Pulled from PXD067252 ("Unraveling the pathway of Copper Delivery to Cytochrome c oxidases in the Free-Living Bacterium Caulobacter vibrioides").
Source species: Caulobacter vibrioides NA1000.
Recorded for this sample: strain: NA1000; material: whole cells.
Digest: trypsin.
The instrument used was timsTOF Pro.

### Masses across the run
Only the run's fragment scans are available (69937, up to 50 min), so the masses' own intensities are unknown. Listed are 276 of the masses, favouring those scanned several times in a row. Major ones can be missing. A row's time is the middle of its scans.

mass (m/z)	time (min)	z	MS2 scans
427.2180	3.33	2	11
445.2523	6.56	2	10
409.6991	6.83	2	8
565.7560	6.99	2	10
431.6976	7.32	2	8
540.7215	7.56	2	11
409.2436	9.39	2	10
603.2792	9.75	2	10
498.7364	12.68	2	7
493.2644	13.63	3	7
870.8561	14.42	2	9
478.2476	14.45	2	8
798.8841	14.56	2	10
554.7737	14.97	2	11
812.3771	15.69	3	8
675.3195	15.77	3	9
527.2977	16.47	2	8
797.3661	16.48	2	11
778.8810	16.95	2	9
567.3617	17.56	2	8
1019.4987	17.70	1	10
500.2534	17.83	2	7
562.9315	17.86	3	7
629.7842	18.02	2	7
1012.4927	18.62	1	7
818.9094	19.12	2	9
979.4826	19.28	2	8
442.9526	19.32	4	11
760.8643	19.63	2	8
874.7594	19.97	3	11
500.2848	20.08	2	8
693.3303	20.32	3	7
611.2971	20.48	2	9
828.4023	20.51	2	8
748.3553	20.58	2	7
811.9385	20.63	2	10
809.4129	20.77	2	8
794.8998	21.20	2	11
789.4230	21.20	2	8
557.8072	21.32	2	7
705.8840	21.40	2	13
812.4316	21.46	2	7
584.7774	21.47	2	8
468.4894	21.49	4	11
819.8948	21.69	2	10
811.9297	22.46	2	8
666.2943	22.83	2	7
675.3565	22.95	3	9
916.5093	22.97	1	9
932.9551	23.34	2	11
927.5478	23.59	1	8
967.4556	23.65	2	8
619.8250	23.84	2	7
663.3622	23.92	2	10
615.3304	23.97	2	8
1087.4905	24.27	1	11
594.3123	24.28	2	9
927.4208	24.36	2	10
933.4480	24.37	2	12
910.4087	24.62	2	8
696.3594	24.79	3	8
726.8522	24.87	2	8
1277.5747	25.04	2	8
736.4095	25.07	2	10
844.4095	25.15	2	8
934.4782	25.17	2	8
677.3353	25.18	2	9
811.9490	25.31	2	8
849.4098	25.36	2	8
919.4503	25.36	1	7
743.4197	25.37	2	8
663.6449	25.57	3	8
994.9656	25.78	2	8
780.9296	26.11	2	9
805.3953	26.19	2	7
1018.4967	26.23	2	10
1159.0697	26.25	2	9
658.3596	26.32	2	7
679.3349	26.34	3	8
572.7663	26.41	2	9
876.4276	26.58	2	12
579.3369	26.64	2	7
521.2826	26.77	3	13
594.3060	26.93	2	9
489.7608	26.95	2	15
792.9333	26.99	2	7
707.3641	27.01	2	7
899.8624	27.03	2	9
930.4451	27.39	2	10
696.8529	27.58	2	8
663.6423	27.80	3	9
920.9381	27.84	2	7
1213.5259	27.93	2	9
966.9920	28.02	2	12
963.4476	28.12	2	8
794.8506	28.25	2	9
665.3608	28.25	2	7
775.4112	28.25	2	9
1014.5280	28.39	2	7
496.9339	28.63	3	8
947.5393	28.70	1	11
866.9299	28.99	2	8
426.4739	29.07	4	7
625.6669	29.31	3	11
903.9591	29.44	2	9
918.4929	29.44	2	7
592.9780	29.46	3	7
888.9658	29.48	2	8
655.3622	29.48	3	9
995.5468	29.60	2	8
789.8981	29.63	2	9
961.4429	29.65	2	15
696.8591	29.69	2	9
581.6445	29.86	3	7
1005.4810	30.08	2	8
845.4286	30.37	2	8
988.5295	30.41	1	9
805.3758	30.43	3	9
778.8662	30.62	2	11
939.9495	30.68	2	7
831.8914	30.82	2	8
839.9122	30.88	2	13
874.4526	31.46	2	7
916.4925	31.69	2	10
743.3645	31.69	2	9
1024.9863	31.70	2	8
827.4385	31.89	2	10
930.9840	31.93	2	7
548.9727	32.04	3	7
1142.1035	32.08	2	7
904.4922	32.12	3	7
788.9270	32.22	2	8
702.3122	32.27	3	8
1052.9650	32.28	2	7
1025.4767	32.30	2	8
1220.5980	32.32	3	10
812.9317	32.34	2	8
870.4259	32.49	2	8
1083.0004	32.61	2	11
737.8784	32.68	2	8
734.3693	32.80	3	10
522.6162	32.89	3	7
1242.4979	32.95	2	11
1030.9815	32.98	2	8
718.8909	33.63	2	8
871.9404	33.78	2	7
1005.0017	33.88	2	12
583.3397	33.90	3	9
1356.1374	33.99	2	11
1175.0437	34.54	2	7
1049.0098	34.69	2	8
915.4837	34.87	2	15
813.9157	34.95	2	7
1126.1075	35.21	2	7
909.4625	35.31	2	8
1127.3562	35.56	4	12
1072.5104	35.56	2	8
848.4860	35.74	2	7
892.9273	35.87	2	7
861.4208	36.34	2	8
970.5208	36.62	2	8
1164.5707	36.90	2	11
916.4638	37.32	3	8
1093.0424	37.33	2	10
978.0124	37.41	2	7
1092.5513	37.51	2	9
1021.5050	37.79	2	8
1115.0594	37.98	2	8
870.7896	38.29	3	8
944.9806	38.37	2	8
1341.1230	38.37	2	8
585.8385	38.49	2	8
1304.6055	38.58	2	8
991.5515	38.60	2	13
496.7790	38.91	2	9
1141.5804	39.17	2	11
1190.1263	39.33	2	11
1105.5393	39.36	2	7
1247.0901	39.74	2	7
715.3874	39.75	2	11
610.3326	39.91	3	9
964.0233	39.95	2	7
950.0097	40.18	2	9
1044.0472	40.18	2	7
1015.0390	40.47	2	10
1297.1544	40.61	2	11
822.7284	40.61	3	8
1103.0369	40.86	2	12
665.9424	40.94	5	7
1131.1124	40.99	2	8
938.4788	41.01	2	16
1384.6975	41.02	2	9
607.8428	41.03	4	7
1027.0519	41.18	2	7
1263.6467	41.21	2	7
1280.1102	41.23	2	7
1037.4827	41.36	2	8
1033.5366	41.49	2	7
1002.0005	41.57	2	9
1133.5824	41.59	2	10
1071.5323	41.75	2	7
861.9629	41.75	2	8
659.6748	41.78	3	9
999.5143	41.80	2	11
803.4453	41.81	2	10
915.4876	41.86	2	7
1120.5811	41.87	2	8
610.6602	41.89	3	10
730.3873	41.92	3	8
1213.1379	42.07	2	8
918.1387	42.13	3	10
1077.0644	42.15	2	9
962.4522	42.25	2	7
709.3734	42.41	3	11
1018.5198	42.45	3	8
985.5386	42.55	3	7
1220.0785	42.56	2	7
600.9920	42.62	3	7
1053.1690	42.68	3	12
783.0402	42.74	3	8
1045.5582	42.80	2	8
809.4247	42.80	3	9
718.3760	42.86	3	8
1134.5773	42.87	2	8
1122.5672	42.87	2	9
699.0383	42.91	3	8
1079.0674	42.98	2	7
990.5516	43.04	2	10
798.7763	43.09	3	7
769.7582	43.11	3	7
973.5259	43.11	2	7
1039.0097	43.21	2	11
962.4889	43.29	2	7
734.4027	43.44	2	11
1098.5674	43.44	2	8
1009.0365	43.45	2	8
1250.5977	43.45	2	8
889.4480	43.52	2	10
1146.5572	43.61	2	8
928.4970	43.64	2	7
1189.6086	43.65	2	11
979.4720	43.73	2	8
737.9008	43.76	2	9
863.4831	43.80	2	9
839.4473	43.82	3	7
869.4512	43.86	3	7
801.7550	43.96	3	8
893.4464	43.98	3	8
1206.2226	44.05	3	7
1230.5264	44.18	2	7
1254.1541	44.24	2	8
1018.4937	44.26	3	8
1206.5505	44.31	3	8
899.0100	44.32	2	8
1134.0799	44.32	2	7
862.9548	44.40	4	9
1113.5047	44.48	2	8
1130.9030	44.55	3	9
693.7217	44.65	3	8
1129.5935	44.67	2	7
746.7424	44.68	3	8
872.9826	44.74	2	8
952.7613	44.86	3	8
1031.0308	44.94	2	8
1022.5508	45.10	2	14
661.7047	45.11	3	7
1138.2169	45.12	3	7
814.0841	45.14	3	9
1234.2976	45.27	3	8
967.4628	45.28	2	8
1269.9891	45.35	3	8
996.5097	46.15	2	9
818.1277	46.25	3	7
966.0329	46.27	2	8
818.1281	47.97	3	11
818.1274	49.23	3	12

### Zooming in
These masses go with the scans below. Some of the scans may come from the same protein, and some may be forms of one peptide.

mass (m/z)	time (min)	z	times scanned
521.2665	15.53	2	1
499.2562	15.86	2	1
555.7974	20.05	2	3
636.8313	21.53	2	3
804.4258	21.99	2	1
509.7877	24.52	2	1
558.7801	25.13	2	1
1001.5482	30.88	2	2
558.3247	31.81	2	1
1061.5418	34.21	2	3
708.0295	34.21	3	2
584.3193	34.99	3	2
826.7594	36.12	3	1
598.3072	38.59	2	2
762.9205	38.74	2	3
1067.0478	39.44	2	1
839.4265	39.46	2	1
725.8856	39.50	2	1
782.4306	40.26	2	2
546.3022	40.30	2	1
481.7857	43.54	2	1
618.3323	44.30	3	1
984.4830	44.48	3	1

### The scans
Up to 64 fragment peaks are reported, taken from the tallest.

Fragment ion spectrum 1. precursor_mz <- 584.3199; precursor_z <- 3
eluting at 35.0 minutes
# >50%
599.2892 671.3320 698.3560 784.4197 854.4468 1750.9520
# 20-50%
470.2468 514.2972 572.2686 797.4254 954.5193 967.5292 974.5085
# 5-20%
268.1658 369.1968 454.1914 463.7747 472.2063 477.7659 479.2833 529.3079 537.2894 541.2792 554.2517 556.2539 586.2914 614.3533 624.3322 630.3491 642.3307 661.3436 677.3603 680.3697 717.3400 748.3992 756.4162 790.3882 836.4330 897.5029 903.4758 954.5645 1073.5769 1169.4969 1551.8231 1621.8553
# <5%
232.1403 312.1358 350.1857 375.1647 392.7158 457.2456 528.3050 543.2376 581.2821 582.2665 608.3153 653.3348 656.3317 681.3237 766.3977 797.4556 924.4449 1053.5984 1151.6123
Putative peptide: KAEGADVLIGVVETHGR
Est. probability: 99%
Source protein: histidine kinase (kdpD, A0A0H3C8H5)
Annotation: 854.45: y8, 698.36: y6, 671.33: b7, 784.42: b8, 599.29: y5, 1750.95: precursor, 572.27: b6, 797.43: y7, 967.53: y9, 954.52: b10, 470.25: y4, 897.50: b9, 369.20: y3, 836.43: y8-H2O, 554.25: b6-H2O, 1551.82: y15, 477.77: b10^2+, 581.28: y5-H2O, 232.14: y2, 1053.60: b11, 457.25: b5, 681.32: y6-NH3, 582.27: y5-NH3, 392.72: b8^2+

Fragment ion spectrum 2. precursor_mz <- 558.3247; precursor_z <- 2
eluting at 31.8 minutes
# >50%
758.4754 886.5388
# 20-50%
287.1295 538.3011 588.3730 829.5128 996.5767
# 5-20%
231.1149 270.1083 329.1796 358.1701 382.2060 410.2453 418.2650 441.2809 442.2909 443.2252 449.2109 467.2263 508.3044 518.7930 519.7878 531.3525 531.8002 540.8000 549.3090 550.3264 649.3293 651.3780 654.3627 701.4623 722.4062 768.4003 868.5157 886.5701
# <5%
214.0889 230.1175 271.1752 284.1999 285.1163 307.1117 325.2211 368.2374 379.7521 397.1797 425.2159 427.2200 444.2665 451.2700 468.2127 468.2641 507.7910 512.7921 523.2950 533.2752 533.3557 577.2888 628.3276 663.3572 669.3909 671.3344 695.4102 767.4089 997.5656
Putative peptide: TQGAGLGLSIAK
Est. probability: 99%
Source protein: histidine kinase (kdpD, A0A0H3C8H5)
Annotation: 886.54: y10, 758.48: y8, 588.37: y6, 996.58: y11-H2O, 287.13: b3, 829.51: y9, 701.46: y7, 531.35: y5, 868.52: y10-H2O, 358.17: b4, 768.40: b9-NH3, 418.27: y4, 270.11: b3-NH3, 549.31: precursor-H2O^2+, 997.57: y11-NH3, 230.12: b2, 507.79: y11^2+, 397.18: b5-H2O, 767.41: b9-H2O

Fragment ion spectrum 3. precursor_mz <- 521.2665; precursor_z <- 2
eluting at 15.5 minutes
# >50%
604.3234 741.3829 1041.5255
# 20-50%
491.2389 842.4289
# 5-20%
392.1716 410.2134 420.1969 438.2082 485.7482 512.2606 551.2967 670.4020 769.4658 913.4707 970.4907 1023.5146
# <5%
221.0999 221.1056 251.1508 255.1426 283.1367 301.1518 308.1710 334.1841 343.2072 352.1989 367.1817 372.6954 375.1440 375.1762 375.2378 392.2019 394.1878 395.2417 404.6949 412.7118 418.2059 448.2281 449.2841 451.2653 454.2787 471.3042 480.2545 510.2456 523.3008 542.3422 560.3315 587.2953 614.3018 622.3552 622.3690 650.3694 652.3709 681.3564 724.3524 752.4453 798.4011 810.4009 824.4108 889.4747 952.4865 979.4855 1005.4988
Putative peptide: AGATHLVC(+57.02)GR
Est. probability: 99%
Source protein: Orotidine 5'-phosphate decarboxylase (pyrF, B8GXJ5)
Annotation: 1041.53: precursor, 604.32: y5, 741.38: y6, 491.24: y4, 842.43: y7, 970.49: y9, 485.75: y9^2+, 392.17: y3, 410.21: a5, 551.30: b6, 913.47: y8, 438.21: b5, 512.26: precursor-H2O^2+, 420.20: b5-H2O, 375.14: y3-NH3, 352.20: THL internal, 523.30: a6, 952.49: y9-H2O, 650.37: b7, 412.71: y7-H2O^2+, 301.15: b4, 283.14: b4-H2O, 824.41: y7-H2O, 251.15: HL internal, 448.23: y8-H2O^2+, 451.27: THLV internal, 587.30: y5-NH3, 810.40: b8, 622.37: a7, 724.35: y6-NH3

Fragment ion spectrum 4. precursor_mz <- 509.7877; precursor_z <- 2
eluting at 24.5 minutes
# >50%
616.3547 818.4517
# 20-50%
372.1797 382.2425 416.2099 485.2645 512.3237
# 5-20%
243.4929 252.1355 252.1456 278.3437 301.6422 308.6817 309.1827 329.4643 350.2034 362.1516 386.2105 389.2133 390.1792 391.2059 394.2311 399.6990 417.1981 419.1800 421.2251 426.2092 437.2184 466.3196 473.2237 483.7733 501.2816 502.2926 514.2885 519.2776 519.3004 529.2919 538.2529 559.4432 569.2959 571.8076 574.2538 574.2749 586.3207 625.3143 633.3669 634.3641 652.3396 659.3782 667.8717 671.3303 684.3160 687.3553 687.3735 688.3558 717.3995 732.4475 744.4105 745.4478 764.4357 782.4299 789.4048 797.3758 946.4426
Putative peptide: TVTTPHHLL
Est. probability: 99%
Source protein: histidine kinase (kdpD, A0A0H3C8H5)
Annotation: 616.35: y5, 818.45: y7, 382.24: y3, 519.30: y4, 717.40: y6, 473.22: TPHH internal, 350.20: y6-H2O^2+, 308.68: y5^2+

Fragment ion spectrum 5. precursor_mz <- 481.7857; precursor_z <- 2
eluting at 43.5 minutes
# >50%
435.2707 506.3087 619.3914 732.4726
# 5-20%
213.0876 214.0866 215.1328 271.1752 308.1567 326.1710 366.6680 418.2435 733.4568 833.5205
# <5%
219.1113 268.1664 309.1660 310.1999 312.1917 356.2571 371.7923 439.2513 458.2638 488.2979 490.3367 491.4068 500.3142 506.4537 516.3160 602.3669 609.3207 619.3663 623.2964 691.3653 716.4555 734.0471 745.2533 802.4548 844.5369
Putative peptide: ETLLAFLR
Est. probability: 99%
Source protein: Ribonuclease R (rnr, A0A0H3CAS2)
Annotation: 506.31: y4, 619.39: y5, 435.27: y3, 732.47: y6, 326.17: b3-H2O, 271.18: y2-NH3, 833.52: y7, 213.09: b2-H2O, 418.24: y3-NH3, 439.25: b4-H2O, 219.11: AF internal, 310.20: y5^2+, 488.30: y4-H2O, 602.37: y5-NH3

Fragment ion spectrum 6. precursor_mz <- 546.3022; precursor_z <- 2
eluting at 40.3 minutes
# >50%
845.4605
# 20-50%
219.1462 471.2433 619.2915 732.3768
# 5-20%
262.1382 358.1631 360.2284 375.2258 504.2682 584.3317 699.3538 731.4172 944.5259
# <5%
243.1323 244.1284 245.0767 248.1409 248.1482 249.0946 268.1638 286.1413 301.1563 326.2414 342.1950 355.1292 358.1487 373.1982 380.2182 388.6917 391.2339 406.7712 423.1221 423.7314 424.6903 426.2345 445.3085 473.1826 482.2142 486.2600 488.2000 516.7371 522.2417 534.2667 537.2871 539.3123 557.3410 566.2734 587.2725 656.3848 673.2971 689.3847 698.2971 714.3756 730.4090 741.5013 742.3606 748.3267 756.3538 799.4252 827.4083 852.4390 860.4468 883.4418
Putative peptide: VFLGM(+15.99)APGVGK
Est. probability: 65%
Next best: something unlisted (35%)
Source protein: histidine kinase (kdpD, A0A0H3C8H5), if the peptide is right
Annotation: 845.46: y9, 732.38: b7, 219.15: a2, 360.23: b3, 714.38: b7-H2O, 537.29: precursor-H2O^2+

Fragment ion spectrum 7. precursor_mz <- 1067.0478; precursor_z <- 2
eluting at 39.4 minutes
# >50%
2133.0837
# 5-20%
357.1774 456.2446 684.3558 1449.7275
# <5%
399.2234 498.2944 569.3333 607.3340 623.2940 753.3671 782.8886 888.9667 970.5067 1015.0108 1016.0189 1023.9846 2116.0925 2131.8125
Putative peptide: GEVAVIDPGPDLPEHFEALK
Est. probability: 90%
Source protein: Hydroxyacylglutathione hydrolase (CCNA_00971, A0A0H3C530)
Annotation: 2133.08: precursor, 1449.73: y13, 456.24: b5, 684.36: b7, 357.18: b4, 569.33: b6, 970.51: y8, 399.22: EVAV internal, 888.97: y16^2+, 782.89: y14^2+, 607.33: y5

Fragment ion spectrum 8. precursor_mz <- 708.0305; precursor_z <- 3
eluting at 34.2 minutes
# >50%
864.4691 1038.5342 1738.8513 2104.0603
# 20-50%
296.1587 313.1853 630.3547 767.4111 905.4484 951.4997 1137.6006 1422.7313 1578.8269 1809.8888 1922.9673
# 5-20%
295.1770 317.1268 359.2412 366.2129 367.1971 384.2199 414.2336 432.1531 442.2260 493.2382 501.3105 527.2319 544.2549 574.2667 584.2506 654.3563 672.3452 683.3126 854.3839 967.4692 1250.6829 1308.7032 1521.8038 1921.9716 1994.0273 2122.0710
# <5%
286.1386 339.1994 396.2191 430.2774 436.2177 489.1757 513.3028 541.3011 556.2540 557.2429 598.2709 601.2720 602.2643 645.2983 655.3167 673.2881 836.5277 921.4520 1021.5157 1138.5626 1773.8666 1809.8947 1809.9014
Putative peptide: QALAC(+57.02)GVDGIVSSPHEAALAR
Est. probability: 65%
Next best: QAIAC(+57.02)GVDGIVSSPHEAALAR (30%)
I/L variants: identical fragment masses.
Source protein: Orotidine 5'-phosphate decarboxylase (pyrF, B8GXJ5)
Annotation (first sequence): 1038.53: y10, 864.47: y8, 1738.85: y17, 1137.60: y11, 1578.83: y16, 1422.73: y14, 1809.89: y18, 905.45: y18^2+, 951.50: y9, 313.19: b3, 1922.97: y19, 767.41: y7, 296.16: b3-NH3, 630.35: y6, 501.31: y5, 367.20: b4-NH3, 654.36: y13^2+, 1521.80: y15, 2122.07: precursor, 384.22: b4, 967.47: b10-H2O, 432.15: C(+57.02)GVD internal, 854.38: b9-H2O, 527.23: b5-NH3, 1250.68: y12, 295.18: b3-H2O, 584.25: b6-NH3, 359.24: y3, 1994.03: y20, 366.21: b4-H2O, 317.13: C(+57.02)GV internal, 544.25: b5, 683.31: b7-NH3, 430.28: y4, 1021.52: y10-NH3, 601.27: b6, 286.14: DGI internal

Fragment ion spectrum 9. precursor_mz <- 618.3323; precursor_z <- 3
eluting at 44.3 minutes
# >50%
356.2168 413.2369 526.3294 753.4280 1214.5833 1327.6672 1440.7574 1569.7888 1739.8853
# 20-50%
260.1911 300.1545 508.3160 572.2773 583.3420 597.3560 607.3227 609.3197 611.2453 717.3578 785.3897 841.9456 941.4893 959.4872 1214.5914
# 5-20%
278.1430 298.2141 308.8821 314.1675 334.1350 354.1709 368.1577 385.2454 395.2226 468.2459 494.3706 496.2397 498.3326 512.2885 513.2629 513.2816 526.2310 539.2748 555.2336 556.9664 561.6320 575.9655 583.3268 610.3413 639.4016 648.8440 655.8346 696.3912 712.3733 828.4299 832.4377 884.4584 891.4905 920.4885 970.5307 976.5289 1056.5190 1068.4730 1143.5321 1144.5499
Putative peptide: IGLELLASDGMGLAHDLK
Est. probability: 99%
Source protein: Orotidine 5'-phosphate decarboxylase (pyrF, B8GXJ5)
Annotation: 1440.76: y14, 1214.58: y12, 413.24: b4, 753.43: y7, 356.22: LEL internal, 526.33: b5, 1569.79: y15, 1327.67: y13, 1739.89: y17, 300.15: GLE internal, 941.49: y9, 841.95: y16^2+, 572.28: y11^2+, 785.39: y15^2+, 508.32: b5-H2O, 512.29: y4, 298.21: LLA internal, 385.25: a4, 712.37: y14-NH3^2+, 583.33: y5, 561.63: y16^3+, 696.39: y6, 655.83: y13-NH3^2+, 1056.52: y10, 639.40: b6, 884.46: y8, 395.22: b4-H2O, 1143.53: y11

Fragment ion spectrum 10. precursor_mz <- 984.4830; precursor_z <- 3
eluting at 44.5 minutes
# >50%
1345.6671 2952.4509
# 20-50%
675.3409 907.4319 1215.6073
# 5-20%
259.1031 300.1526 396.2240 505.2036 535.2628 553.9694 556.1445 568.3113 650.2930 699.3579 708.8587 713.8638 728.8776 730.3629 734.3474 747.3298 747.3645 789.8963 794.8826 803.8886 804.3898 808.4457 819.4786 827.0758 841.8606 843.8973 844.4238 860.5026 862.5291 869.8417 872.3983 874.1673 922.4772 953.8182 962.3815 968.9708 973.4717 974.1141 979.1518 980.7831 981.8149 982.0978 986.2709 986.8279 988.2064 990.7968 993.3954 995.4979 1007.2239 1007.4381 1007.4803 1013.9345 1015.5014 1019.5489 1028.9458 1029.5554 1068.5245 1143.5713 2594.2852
Putative peptide: GNSVYFPDRVEPMLPETLSNGLC(+57.02)SLR
Est. probability: 60%
Next best: something unlisted (40%)
Source protein: Ribonuclease R (rnr, A0A0H3CAS2), if the peptide is right
Annotation: 907.43: b16-H2O^2+, 2594.29: y22, 844.42: y15^2+, 650.29: b6-H2O, 535.26: y4, 259.10: b3, 794.88: b14-NH3^2+, 1019.55: y9

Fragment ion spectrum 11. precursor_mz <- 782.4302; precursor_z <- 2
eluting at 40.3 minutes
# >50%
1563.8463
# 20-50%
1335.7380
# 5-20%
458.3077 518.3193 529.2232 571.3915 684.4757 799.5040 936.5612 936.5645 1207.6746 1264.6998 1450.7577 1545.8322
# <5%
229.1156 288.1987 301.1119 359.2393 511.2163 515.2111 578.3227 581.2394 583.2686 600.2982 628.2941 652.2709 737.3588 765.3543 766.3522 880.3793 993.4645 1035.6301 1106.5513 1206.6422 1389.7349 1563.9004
Putative peptide: LDAGGDVHDLLVAIR
Est. probability: 99%
Source protein: DUF2939 domain-containing protein (CCNA_00039, A0A0H3C4C3)
Annotation: 1563.85: precursor, 1335.74: y13, 1450.76: y14, 936.56: y8, 799.50: y7, 1264.70: y12, 1207.67: y11, 529.22: b6, 571.39: y5, 458.31: y4, 684.48: y6, 518.32: y9^2+, 1035.63: y9, 880.38: b9, 511.22: b6-H2O, 359.24: y3, 301.11: DAGG internal, 993.46: b10, 628.29: b7, 229.12: b2, 600.30: a7, 288.20: y2, 765.35: b8, 737.36: a8, 1106.55: b11, 1389.73: b14

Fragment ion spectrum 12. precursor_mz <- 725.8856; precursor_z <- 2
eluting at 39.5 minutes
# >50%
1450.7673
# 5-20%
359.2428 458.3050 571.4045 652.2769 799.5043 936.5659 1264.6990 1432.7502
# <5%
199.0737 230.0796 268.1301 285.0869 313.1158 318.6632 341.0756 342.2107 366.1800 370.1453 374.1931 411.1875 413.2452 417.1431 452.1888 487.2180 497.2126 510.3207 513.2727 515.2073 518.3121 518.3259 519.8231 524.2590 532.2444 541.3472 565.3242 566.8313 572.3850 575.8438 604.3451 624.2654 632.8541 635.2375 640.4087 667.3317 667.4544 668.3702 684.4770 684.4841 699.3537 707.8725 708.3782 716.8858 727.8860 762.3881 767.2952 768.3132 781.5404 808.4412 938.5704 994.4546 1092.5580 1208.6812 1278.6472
Compared with scan 11, the neutral mass is about 113.09 Da lighter. The peaks in common include scan 11's y3, y4, y6, y7, y8, y9^2+ and y12. Moved by the same mass: scan 11's b7 to 515.21 (b6 here), b8 to 652.28 (b7 here), b9 to 767.30 (b8 here).
Putative peptide: DAGGDVHDLLVAIR
Est. probability: 99%
Source protein: DUF2939 domain-containing protein (CCNA_00039, A0A0H3C4C3)
Annotation: 1450.77: precursor, 936.57: y8, 1264.70: y12, 799.50: y7, 359.24: y3, 652.28: b7, 458.31: y4, 716.89: precursor-H2O^2+, 515.21: b6, 684.48: y6, 668.37: y13^2+, 632.85: y12^2+, 767.30: b8, 518.33: y9^2+, 342.21: y3-NH3, 604.35: y11^2+, 566.83: y10-H2O^2+, 487.22: a6, 230.08: GGD internal, 366.18: HDL internal, 667.45: y6-NH3, 575.84: y10^2+

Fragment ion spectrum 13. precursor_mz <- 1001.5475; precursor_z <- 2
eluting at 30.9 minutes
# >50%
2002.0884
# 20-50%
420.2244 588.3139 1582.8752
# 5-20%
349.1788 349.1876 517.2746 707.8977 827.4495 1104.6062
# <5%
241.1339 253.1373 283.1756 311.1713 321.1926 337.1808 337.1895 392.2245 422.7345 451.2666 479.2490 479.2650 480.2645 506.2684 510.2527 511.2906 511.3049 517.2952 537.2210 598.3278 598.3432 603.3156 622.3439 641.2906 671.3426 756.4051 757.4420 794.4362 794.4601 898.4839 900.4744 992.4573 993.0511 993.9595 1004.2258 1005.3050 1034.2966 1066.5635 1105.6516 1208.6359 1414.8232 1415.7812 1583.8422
Putative peptide: no peptide assigned

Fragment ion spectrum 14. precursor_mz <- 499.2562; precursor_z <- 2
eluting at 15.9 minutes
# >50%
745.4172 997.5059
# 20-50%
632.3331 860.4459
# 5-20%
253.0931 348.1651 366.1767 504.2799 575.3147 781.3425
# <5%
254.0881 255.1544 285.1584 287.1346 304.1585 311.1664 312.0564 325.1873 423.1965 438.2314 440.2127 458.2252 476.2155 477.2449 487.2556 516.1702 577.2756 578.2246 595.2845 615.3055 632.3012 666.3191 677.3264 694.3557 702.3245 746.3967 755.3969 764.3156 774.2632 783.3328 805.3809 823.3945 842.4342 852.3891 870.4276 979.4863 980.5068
Putative peptide: HDIGATVER
Est. probability: 99%
Source protein: Orotidine 5'-phosphate decarboxylase (pyrF, B8GXJ5)
Annotation: 997.51: precursor, 745.42: y7, 860.45: y8, 632.33: y6, 253.09: b2, 348.17: b3-H2O, 575.31: y5, 504.28: y4, 366.18: b3, 694.36: b7, 842.43: y8-H2O, 823.39: b8, 595.28: b6, 287.13: y2-NH3, 487.26: y4-NH3, 805.38: b8-H2O, 423.20: b4, 615.31: y6-NH3, 577.28: b6-H2O, 304.16: y2

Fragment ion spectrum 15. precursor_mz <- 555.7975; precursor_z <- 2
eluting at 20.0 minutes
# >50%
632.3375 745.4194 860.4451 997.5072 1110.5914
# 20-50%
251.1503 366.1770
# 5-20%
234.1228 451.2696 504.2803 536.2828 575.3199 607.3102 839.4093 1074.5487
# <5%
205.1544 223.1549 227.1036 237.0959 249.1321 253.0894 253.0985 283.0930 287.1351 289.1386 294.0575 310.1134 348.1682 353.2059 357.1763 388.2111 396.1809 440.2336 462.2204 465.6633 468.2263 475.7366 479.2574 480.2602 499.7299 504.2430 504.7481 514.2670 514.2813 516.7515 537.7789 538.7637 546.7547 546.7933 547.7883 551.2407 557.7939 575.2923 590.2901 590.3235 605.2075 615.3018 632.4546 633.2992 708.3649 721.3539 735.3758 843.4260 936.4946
Relative to scan 14, the neutral mass is about 113.08 Da heavier. Recurring here: that scan's y4, y5, y6, y7 and y8. Shifted by that mass: scan 14's b2 to 366.18 (b3 here), b3 to 479.26 (b4 here), b4 to 536.28 (b5 here), b6 to 708.36 (b7 here).
Putative peptide: LHDIGATVER
Est. probability: 99%
Source protein: Orotidine 5'-phosphate decarboxylase (pyrF, B8GXJ5)
Annotation: 1110.59: precursor, 997.51: y9, 860.45: y8, 632.34: y6, 745.42: y7, 366.18: b3, 251.15: b2, 575.32: y5, 536.28: b5, 451.27: a4, 504.28: y4, 607.31: b6, 223.15: a2, 348.17: b3-H2O, 843.43: y8-NH3, 357.18: DIGA internal, 287.14: y2-NH3, 708.36: b7, 615.30: y6-NH3, 546.79: precursor-H2O^2+, 479.26: b4

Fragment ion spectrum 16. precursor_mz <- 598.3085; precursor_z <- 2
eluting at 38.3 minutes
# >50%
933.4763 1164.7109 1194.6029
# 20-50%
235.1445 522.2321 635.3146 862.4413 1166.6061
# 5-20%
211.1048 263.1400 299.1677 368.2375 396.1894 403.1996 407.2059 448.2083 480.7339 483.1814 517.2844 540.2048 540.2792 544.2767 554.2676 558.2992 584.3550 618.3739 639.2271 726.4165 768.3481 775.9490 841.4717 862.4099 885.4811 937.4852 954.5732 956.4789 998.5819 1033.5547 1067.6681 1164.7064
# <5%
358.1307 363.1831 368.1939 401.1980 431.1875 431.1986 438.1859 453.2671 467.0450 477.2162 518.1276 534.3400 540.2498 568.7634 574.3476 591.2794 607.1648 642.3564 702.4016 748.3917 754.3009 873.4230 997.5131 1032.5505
Putative peptide: YVANLLDMTR
Est. probability: 99%
Source protein: histidine kinase (kdpD, A0A0H3C8H5)
Annotation: 933.48: y8, 862.44: y7, 235.14: a2, 635.31: y5, 522.23: y4, 407.21: y3, 299.17: ANL internal, 263.14: b2, 544.28: b5-NH3, 1032.55: y9, 748.39: y6, 431.19: b4-NH3

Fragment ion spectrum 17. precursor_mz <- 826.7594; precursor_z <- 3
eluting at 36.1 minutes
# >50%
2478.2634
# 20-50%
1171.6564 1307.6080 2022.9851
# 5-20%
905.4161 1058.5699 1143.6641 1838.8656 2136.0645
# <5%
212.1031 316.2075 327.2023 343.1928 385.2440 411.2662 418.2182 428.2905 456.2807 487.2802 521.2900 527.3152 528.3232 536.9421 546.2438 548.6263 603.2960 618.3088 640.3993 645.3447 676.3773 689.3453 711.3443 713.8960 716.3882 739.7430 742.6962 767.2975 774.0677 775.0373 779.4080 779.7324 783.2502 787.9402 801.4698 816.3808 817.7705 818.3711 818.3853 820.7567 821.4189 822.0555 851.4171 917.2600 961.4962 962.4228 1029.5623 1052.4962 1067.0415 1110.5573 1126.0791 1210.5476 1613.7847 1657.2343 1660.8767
Putative peptide: AASLIAIHSHGIPTGFSEAAEAEAK
Est. probability: 99%
Source protein: Ribonuclease R (rnr, A0A0H3CAS2)
Annotation: 2478.26: precursor, 1307.61: y13, 1171.66: b12, 2022.99: y20, 1058.57: b11, 2136.06: y21, 1143.66: a12, 905.42: y9, 1838.87: y18, 1660.88: b17, 1210.55: y12, 689.35: y7, 385.24: ASLI internal, 640.40: b7, 818.39: y8, 676.38: b14-H2O^2+, 713.90: b15^2+, 618.31: y6, 820.76: precursor-H2O^3+, 343.19: b4, 1052.50: y10, 527.32: b6, 456.28: b5, 212.10: b3-H2O

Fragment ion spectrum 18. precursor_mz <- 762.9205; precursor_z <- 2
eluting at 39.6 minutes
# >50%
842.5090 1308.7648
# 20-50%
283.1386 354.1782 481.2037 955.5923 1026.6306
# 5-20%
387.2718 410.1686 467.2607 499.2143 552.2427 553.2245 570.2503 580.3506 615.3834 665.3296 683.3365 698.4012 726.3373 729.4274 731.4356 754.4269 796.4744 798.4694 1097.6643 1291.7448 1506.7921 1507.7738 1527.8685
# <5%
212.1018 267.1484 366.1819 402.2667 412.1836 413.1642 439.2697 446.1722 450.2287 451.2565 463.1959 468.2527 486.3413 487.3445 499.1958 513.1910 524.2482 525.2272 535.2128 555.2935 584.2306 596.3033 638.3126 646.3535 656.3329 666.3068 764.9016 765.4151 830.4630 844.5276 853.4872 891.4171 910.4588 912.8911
Putative peptide: ESPNAAIINEVVLR
Est. probability: 99%
Source protein: Ribonuclease R (rnr, A0A0H3CAS2)
Annotation: 1308.76: y12, 842.51: y7, 955.59: y8, 1026.63: y9, 481.20: b5-H2O, 283.14: PNA internal, 354.18: PNAA internal, 552.24: b6-H2O, 729.43: y6, 570.25: b6, 1097.66: y10, 499.21: b5, 387.27: y3, 683.34: b7, 410.17: b4-H2O, 467.26: PNAAI internal, 553.22: b6-NH3, 1291.74: y12-NH3, 665.33: b7-H2O, 698.40: y13^2+, 615.38: y5, 212.10: PN internal, 910.46: b9, 486.34: y4, 666.31: b7-NH3

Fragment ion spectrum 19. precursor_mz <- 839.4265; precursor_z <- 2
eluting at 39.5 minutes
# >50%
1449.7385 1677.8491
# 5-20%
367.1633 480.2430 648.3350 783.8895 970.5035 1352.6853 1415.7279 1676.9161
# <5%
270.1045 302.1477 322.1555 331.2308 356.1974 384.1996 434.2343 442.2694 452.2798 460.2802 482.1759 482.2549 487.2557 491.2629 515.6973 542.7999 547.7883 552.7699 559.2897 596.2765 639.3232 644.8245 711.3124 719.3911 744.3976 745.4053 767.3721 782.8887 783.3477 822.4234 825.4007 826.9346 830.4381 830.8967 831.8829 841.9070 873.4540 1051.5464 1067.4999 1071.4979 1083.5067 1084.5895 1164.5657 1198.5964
Against scan 7, the neutral mass is about 455.24 Da lighter. Recurring here: scan 7's y8, y13 and y14^2+.
Putative peptide: IDPGPDLPEHFEALK
Est. probability: 99%
Source protein: Hydroxyacylglutathione hydrolase (CCNA_00971, A0A0H3C530)
Annotation: 1449.74: y13, 1677.85: precursor, 970.50: y8, 648.34: y11^2+, 1352.69: y12, 367.16: DPGP internal, 480.24: b5, 711.31: PEHFEA internal, 331.23: y3, 782.89: y14^2+, 830.44: precursor-H2O^2+, 460.28: y4, 1198.60: y10, 442.27: y4-H2O, 873.45: y7, 744.40: y6, 639.32: y11-H2O^2+, 1071.50: b10

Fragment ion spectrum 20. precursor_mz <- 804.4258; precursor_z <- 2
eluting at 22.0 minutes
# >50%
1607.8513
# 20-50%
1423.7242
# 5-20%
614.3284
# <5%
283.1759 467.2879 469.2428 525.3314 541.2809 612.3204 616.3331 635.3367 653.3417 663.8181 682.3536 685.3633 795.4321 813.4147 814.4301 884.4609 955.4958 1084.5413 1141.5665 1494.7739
Putative peptide: LAPGKGEAAAGAPGLGDR
Est. probability: 99%
Source protein: Ribonuclease R (rnr, A0A0H3CAS2)
Annotation: 1607.85: precursor, 1423.72: y16, 614.33: y6, 884.46: y10, 955.50: y11, 1141.57: y13, 283.18: PGK internal, 813.41: y9, 469.24: y11-H2O^2+, 795.43: b9, 1494.77: y17, 685.36: y7, 1084.54: y12, 635.34: y14^2+

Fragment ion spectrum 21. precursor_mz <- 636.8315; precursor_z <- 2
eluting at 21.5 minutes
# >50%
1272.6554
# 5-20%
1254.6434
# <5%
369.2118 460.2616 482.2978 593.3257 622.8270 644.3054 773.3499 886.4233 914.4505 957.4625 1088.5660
Putative peptide: SPLAIESDERR
Est. probability: 90%
Source protein: Ribonuclease R (rnr, A0A0H3CAS2)
Annotation: 1272.66: precursor, 369.21: b4, 773.35: y6-H2O, 957.46: y8-H2O, 460.26: y3, 644.31: y5-H2O, 482.30: b5, 1088.57: y9

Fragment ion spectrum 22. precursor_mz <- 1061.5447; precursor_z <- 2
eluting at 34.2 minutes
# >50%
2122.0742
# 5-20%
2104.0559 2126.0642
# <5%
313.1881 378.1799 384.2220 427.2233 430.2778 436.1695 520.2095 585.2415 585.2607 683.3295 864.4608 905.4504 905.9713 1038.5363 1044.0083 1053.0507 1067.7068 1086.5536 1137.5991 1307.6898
Putative peptide: QALAC(+57.02)GVDGIVSSPHEAALAR
Est. probability: 60%
Next best: QAIAC(+57.02)GVDGIVSSPHEAALAR (30%)
I/L variants: identical fragment masses.
Source protein: Orotidine 5'-phosphate decarboxylase (pyrF, B8GXJ5)
Annotation (first sequence): 2122.07: precursor, 864.46: y8, 1137.60: y11, 905.45: y18^2+, 313.19: b3, 1307.69: y13, 384.22: b4, 430.28: y4, 683.33: b7-NH3, 1038.54: y10

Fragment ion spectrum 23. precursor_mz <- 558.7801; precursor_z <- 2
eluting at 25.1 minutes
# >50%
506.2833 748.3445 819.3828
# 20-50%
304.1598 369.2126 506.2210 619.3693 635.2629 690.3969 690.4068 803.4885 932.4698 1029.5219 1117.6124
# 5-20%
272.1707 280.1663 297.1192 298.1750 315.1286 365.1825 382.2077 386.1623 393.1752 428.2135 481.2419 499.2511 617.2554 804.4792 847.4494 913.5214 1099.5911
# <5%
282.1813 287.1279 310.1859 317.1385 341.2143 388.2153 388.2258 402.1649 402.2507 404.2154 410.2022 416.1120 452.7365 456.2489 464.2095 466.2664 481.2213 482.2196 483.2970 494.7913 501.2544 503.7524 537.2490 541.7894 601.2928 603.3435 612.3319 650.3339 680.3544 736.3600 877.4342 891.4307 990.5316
Against scan 21, the neutral mass is about 156.10 Da lighter. The peaks in common include that scan's b4. Shifted by that mass: scan 21's y3 to 304.16 (y2 here), y9 to 932.47 (y8 here).
Putative peptide: SPLAIESDER
Est. probability: 99%
Source protein: Ribonuclease R (rnr, A0A0H3CAS2)
Annotation: 819.38: y7, 748.34: y6, 635.26: y5, 932.47: y8, 506.22: y4, 304.16: y2, 1029.52: y9, 369.21: b4, 298.18: b3, 280.17: b3-H2O, 617.26: y5-H2O, 680.35: b7-H2O, 282.18: PLA internal, 402.16: y3-NH3, 410.20: y7^2+
Likely also present: EGQIAIPHPR/2 at m/z 559.31, with 272.17: y2, 315.13: b3, 428.21: b4, 499.25: b5, 506.28: y4, 612.33: b6, 619.37: y5, 690.41: y6, 803.49: y7

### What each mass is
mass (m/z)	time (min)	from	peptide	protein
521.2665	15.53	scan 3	AGATHLVC(+57.02)GR	pyrF
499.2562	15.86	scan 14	HDIGATVER	pyrF
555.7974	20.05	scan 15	LHDIGATVER	pyrF
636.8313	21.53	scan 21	SPLAIESDERR	rnr
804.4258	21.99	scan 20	LAPGKGEAAAGAPGLGDR	rnr
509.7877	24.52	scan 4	TVTTPHHLL	kdpD
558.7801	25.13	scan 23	SPLAIESDER	rnr
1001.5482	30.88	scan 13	not assigned	-
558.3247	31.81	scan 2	TQGAGLGLSIAK	kdpD
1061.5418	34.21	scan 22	QALAC(+57.02)GVDGIVSSPHEAALAR (I or L uncertain)	pyrF
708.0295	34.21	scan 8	QALAC(+57.02)GVDGIVSSPHEAALAR (I or L uncertain)	pyrF
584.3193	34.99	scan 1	KAEGADVLIGVVETHGR	kdpD
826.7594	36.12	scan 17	AASLIAIHSHGIPTGFSEAAEAEAK	rnr
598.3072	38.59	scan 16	YVANLLDMTR	kdpD
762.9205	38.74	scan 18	ESPNAAIINEVVLR	rnr
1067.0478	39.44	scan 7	GEVAVIDPGPDLPEHFEALK	Hydroxyacylglutathione hydrolase (A0A0H3C530)
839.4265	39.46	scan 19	IDPGPDLPEHFEALK	Hydroxyacylglutathione hydrolase (A0A0H3C530)
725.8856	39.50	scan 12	DAGGDVHDLLVAIR	DUF2939 domain-containing protein (A0A0H3C4C3)
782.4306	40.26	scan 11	LDAGGDVHDLLVAIR	DUF2939 domain-containing protein (A0A0H3C4C3)
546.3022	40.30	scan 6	VFLGM(+15.99)APGVGK (uncertain)	kdpD, if the peptide is right
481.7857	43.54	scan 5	ETLLAFLR	rnr
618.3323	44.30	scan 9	IGLELLASDGMGLAHDLK	pyrF
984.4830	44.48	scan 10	GNSVYFPDRVEPMLPETLSNGLC(+57.02)SLR (uncertain)	rnr, if the peptide is right

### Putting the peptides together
- Scans 1, 2, 4 and 16: 4 peptides of histidine kinase (kdpD, A0A0H3C8H5). These scans cover residues 50-66, 715-724, 842-853 and 884-892 of its 892 residues. Scan 6 may belong here too.
- Scans 3, 8, 9, 14, 15 and 22: 5 peptides of Orotidine 5'-phosphate decarboxylase (pyrF, B8GXJ5). These scans cover residues 35-52, 64-73, 142-162 and 202-211 of its 233 residues.
- Scans 5, 17, 18, 20, 21 and 23: 6 peptides of Ribonuclease R (rnr, A0A0H3CAS2). These scans cover residues 22-29, 113-130, 228-252, 430-440 and 532-545 of its 760 residues. Scan 10 may belong here too.
- Scans 7 and 19: 2 peptides of Hydroxyacylglutathione hydrolase (CCNA_00971, A0A0H3C530). These scans cover residues 46-65 of its 297 residues.
- Scans 11 and 12: 2 peptides of DUF2939 domain-containing protein (CCNA_00039, A0A0H3C4C3). These scans cover residues 27-41 of its 172 residues.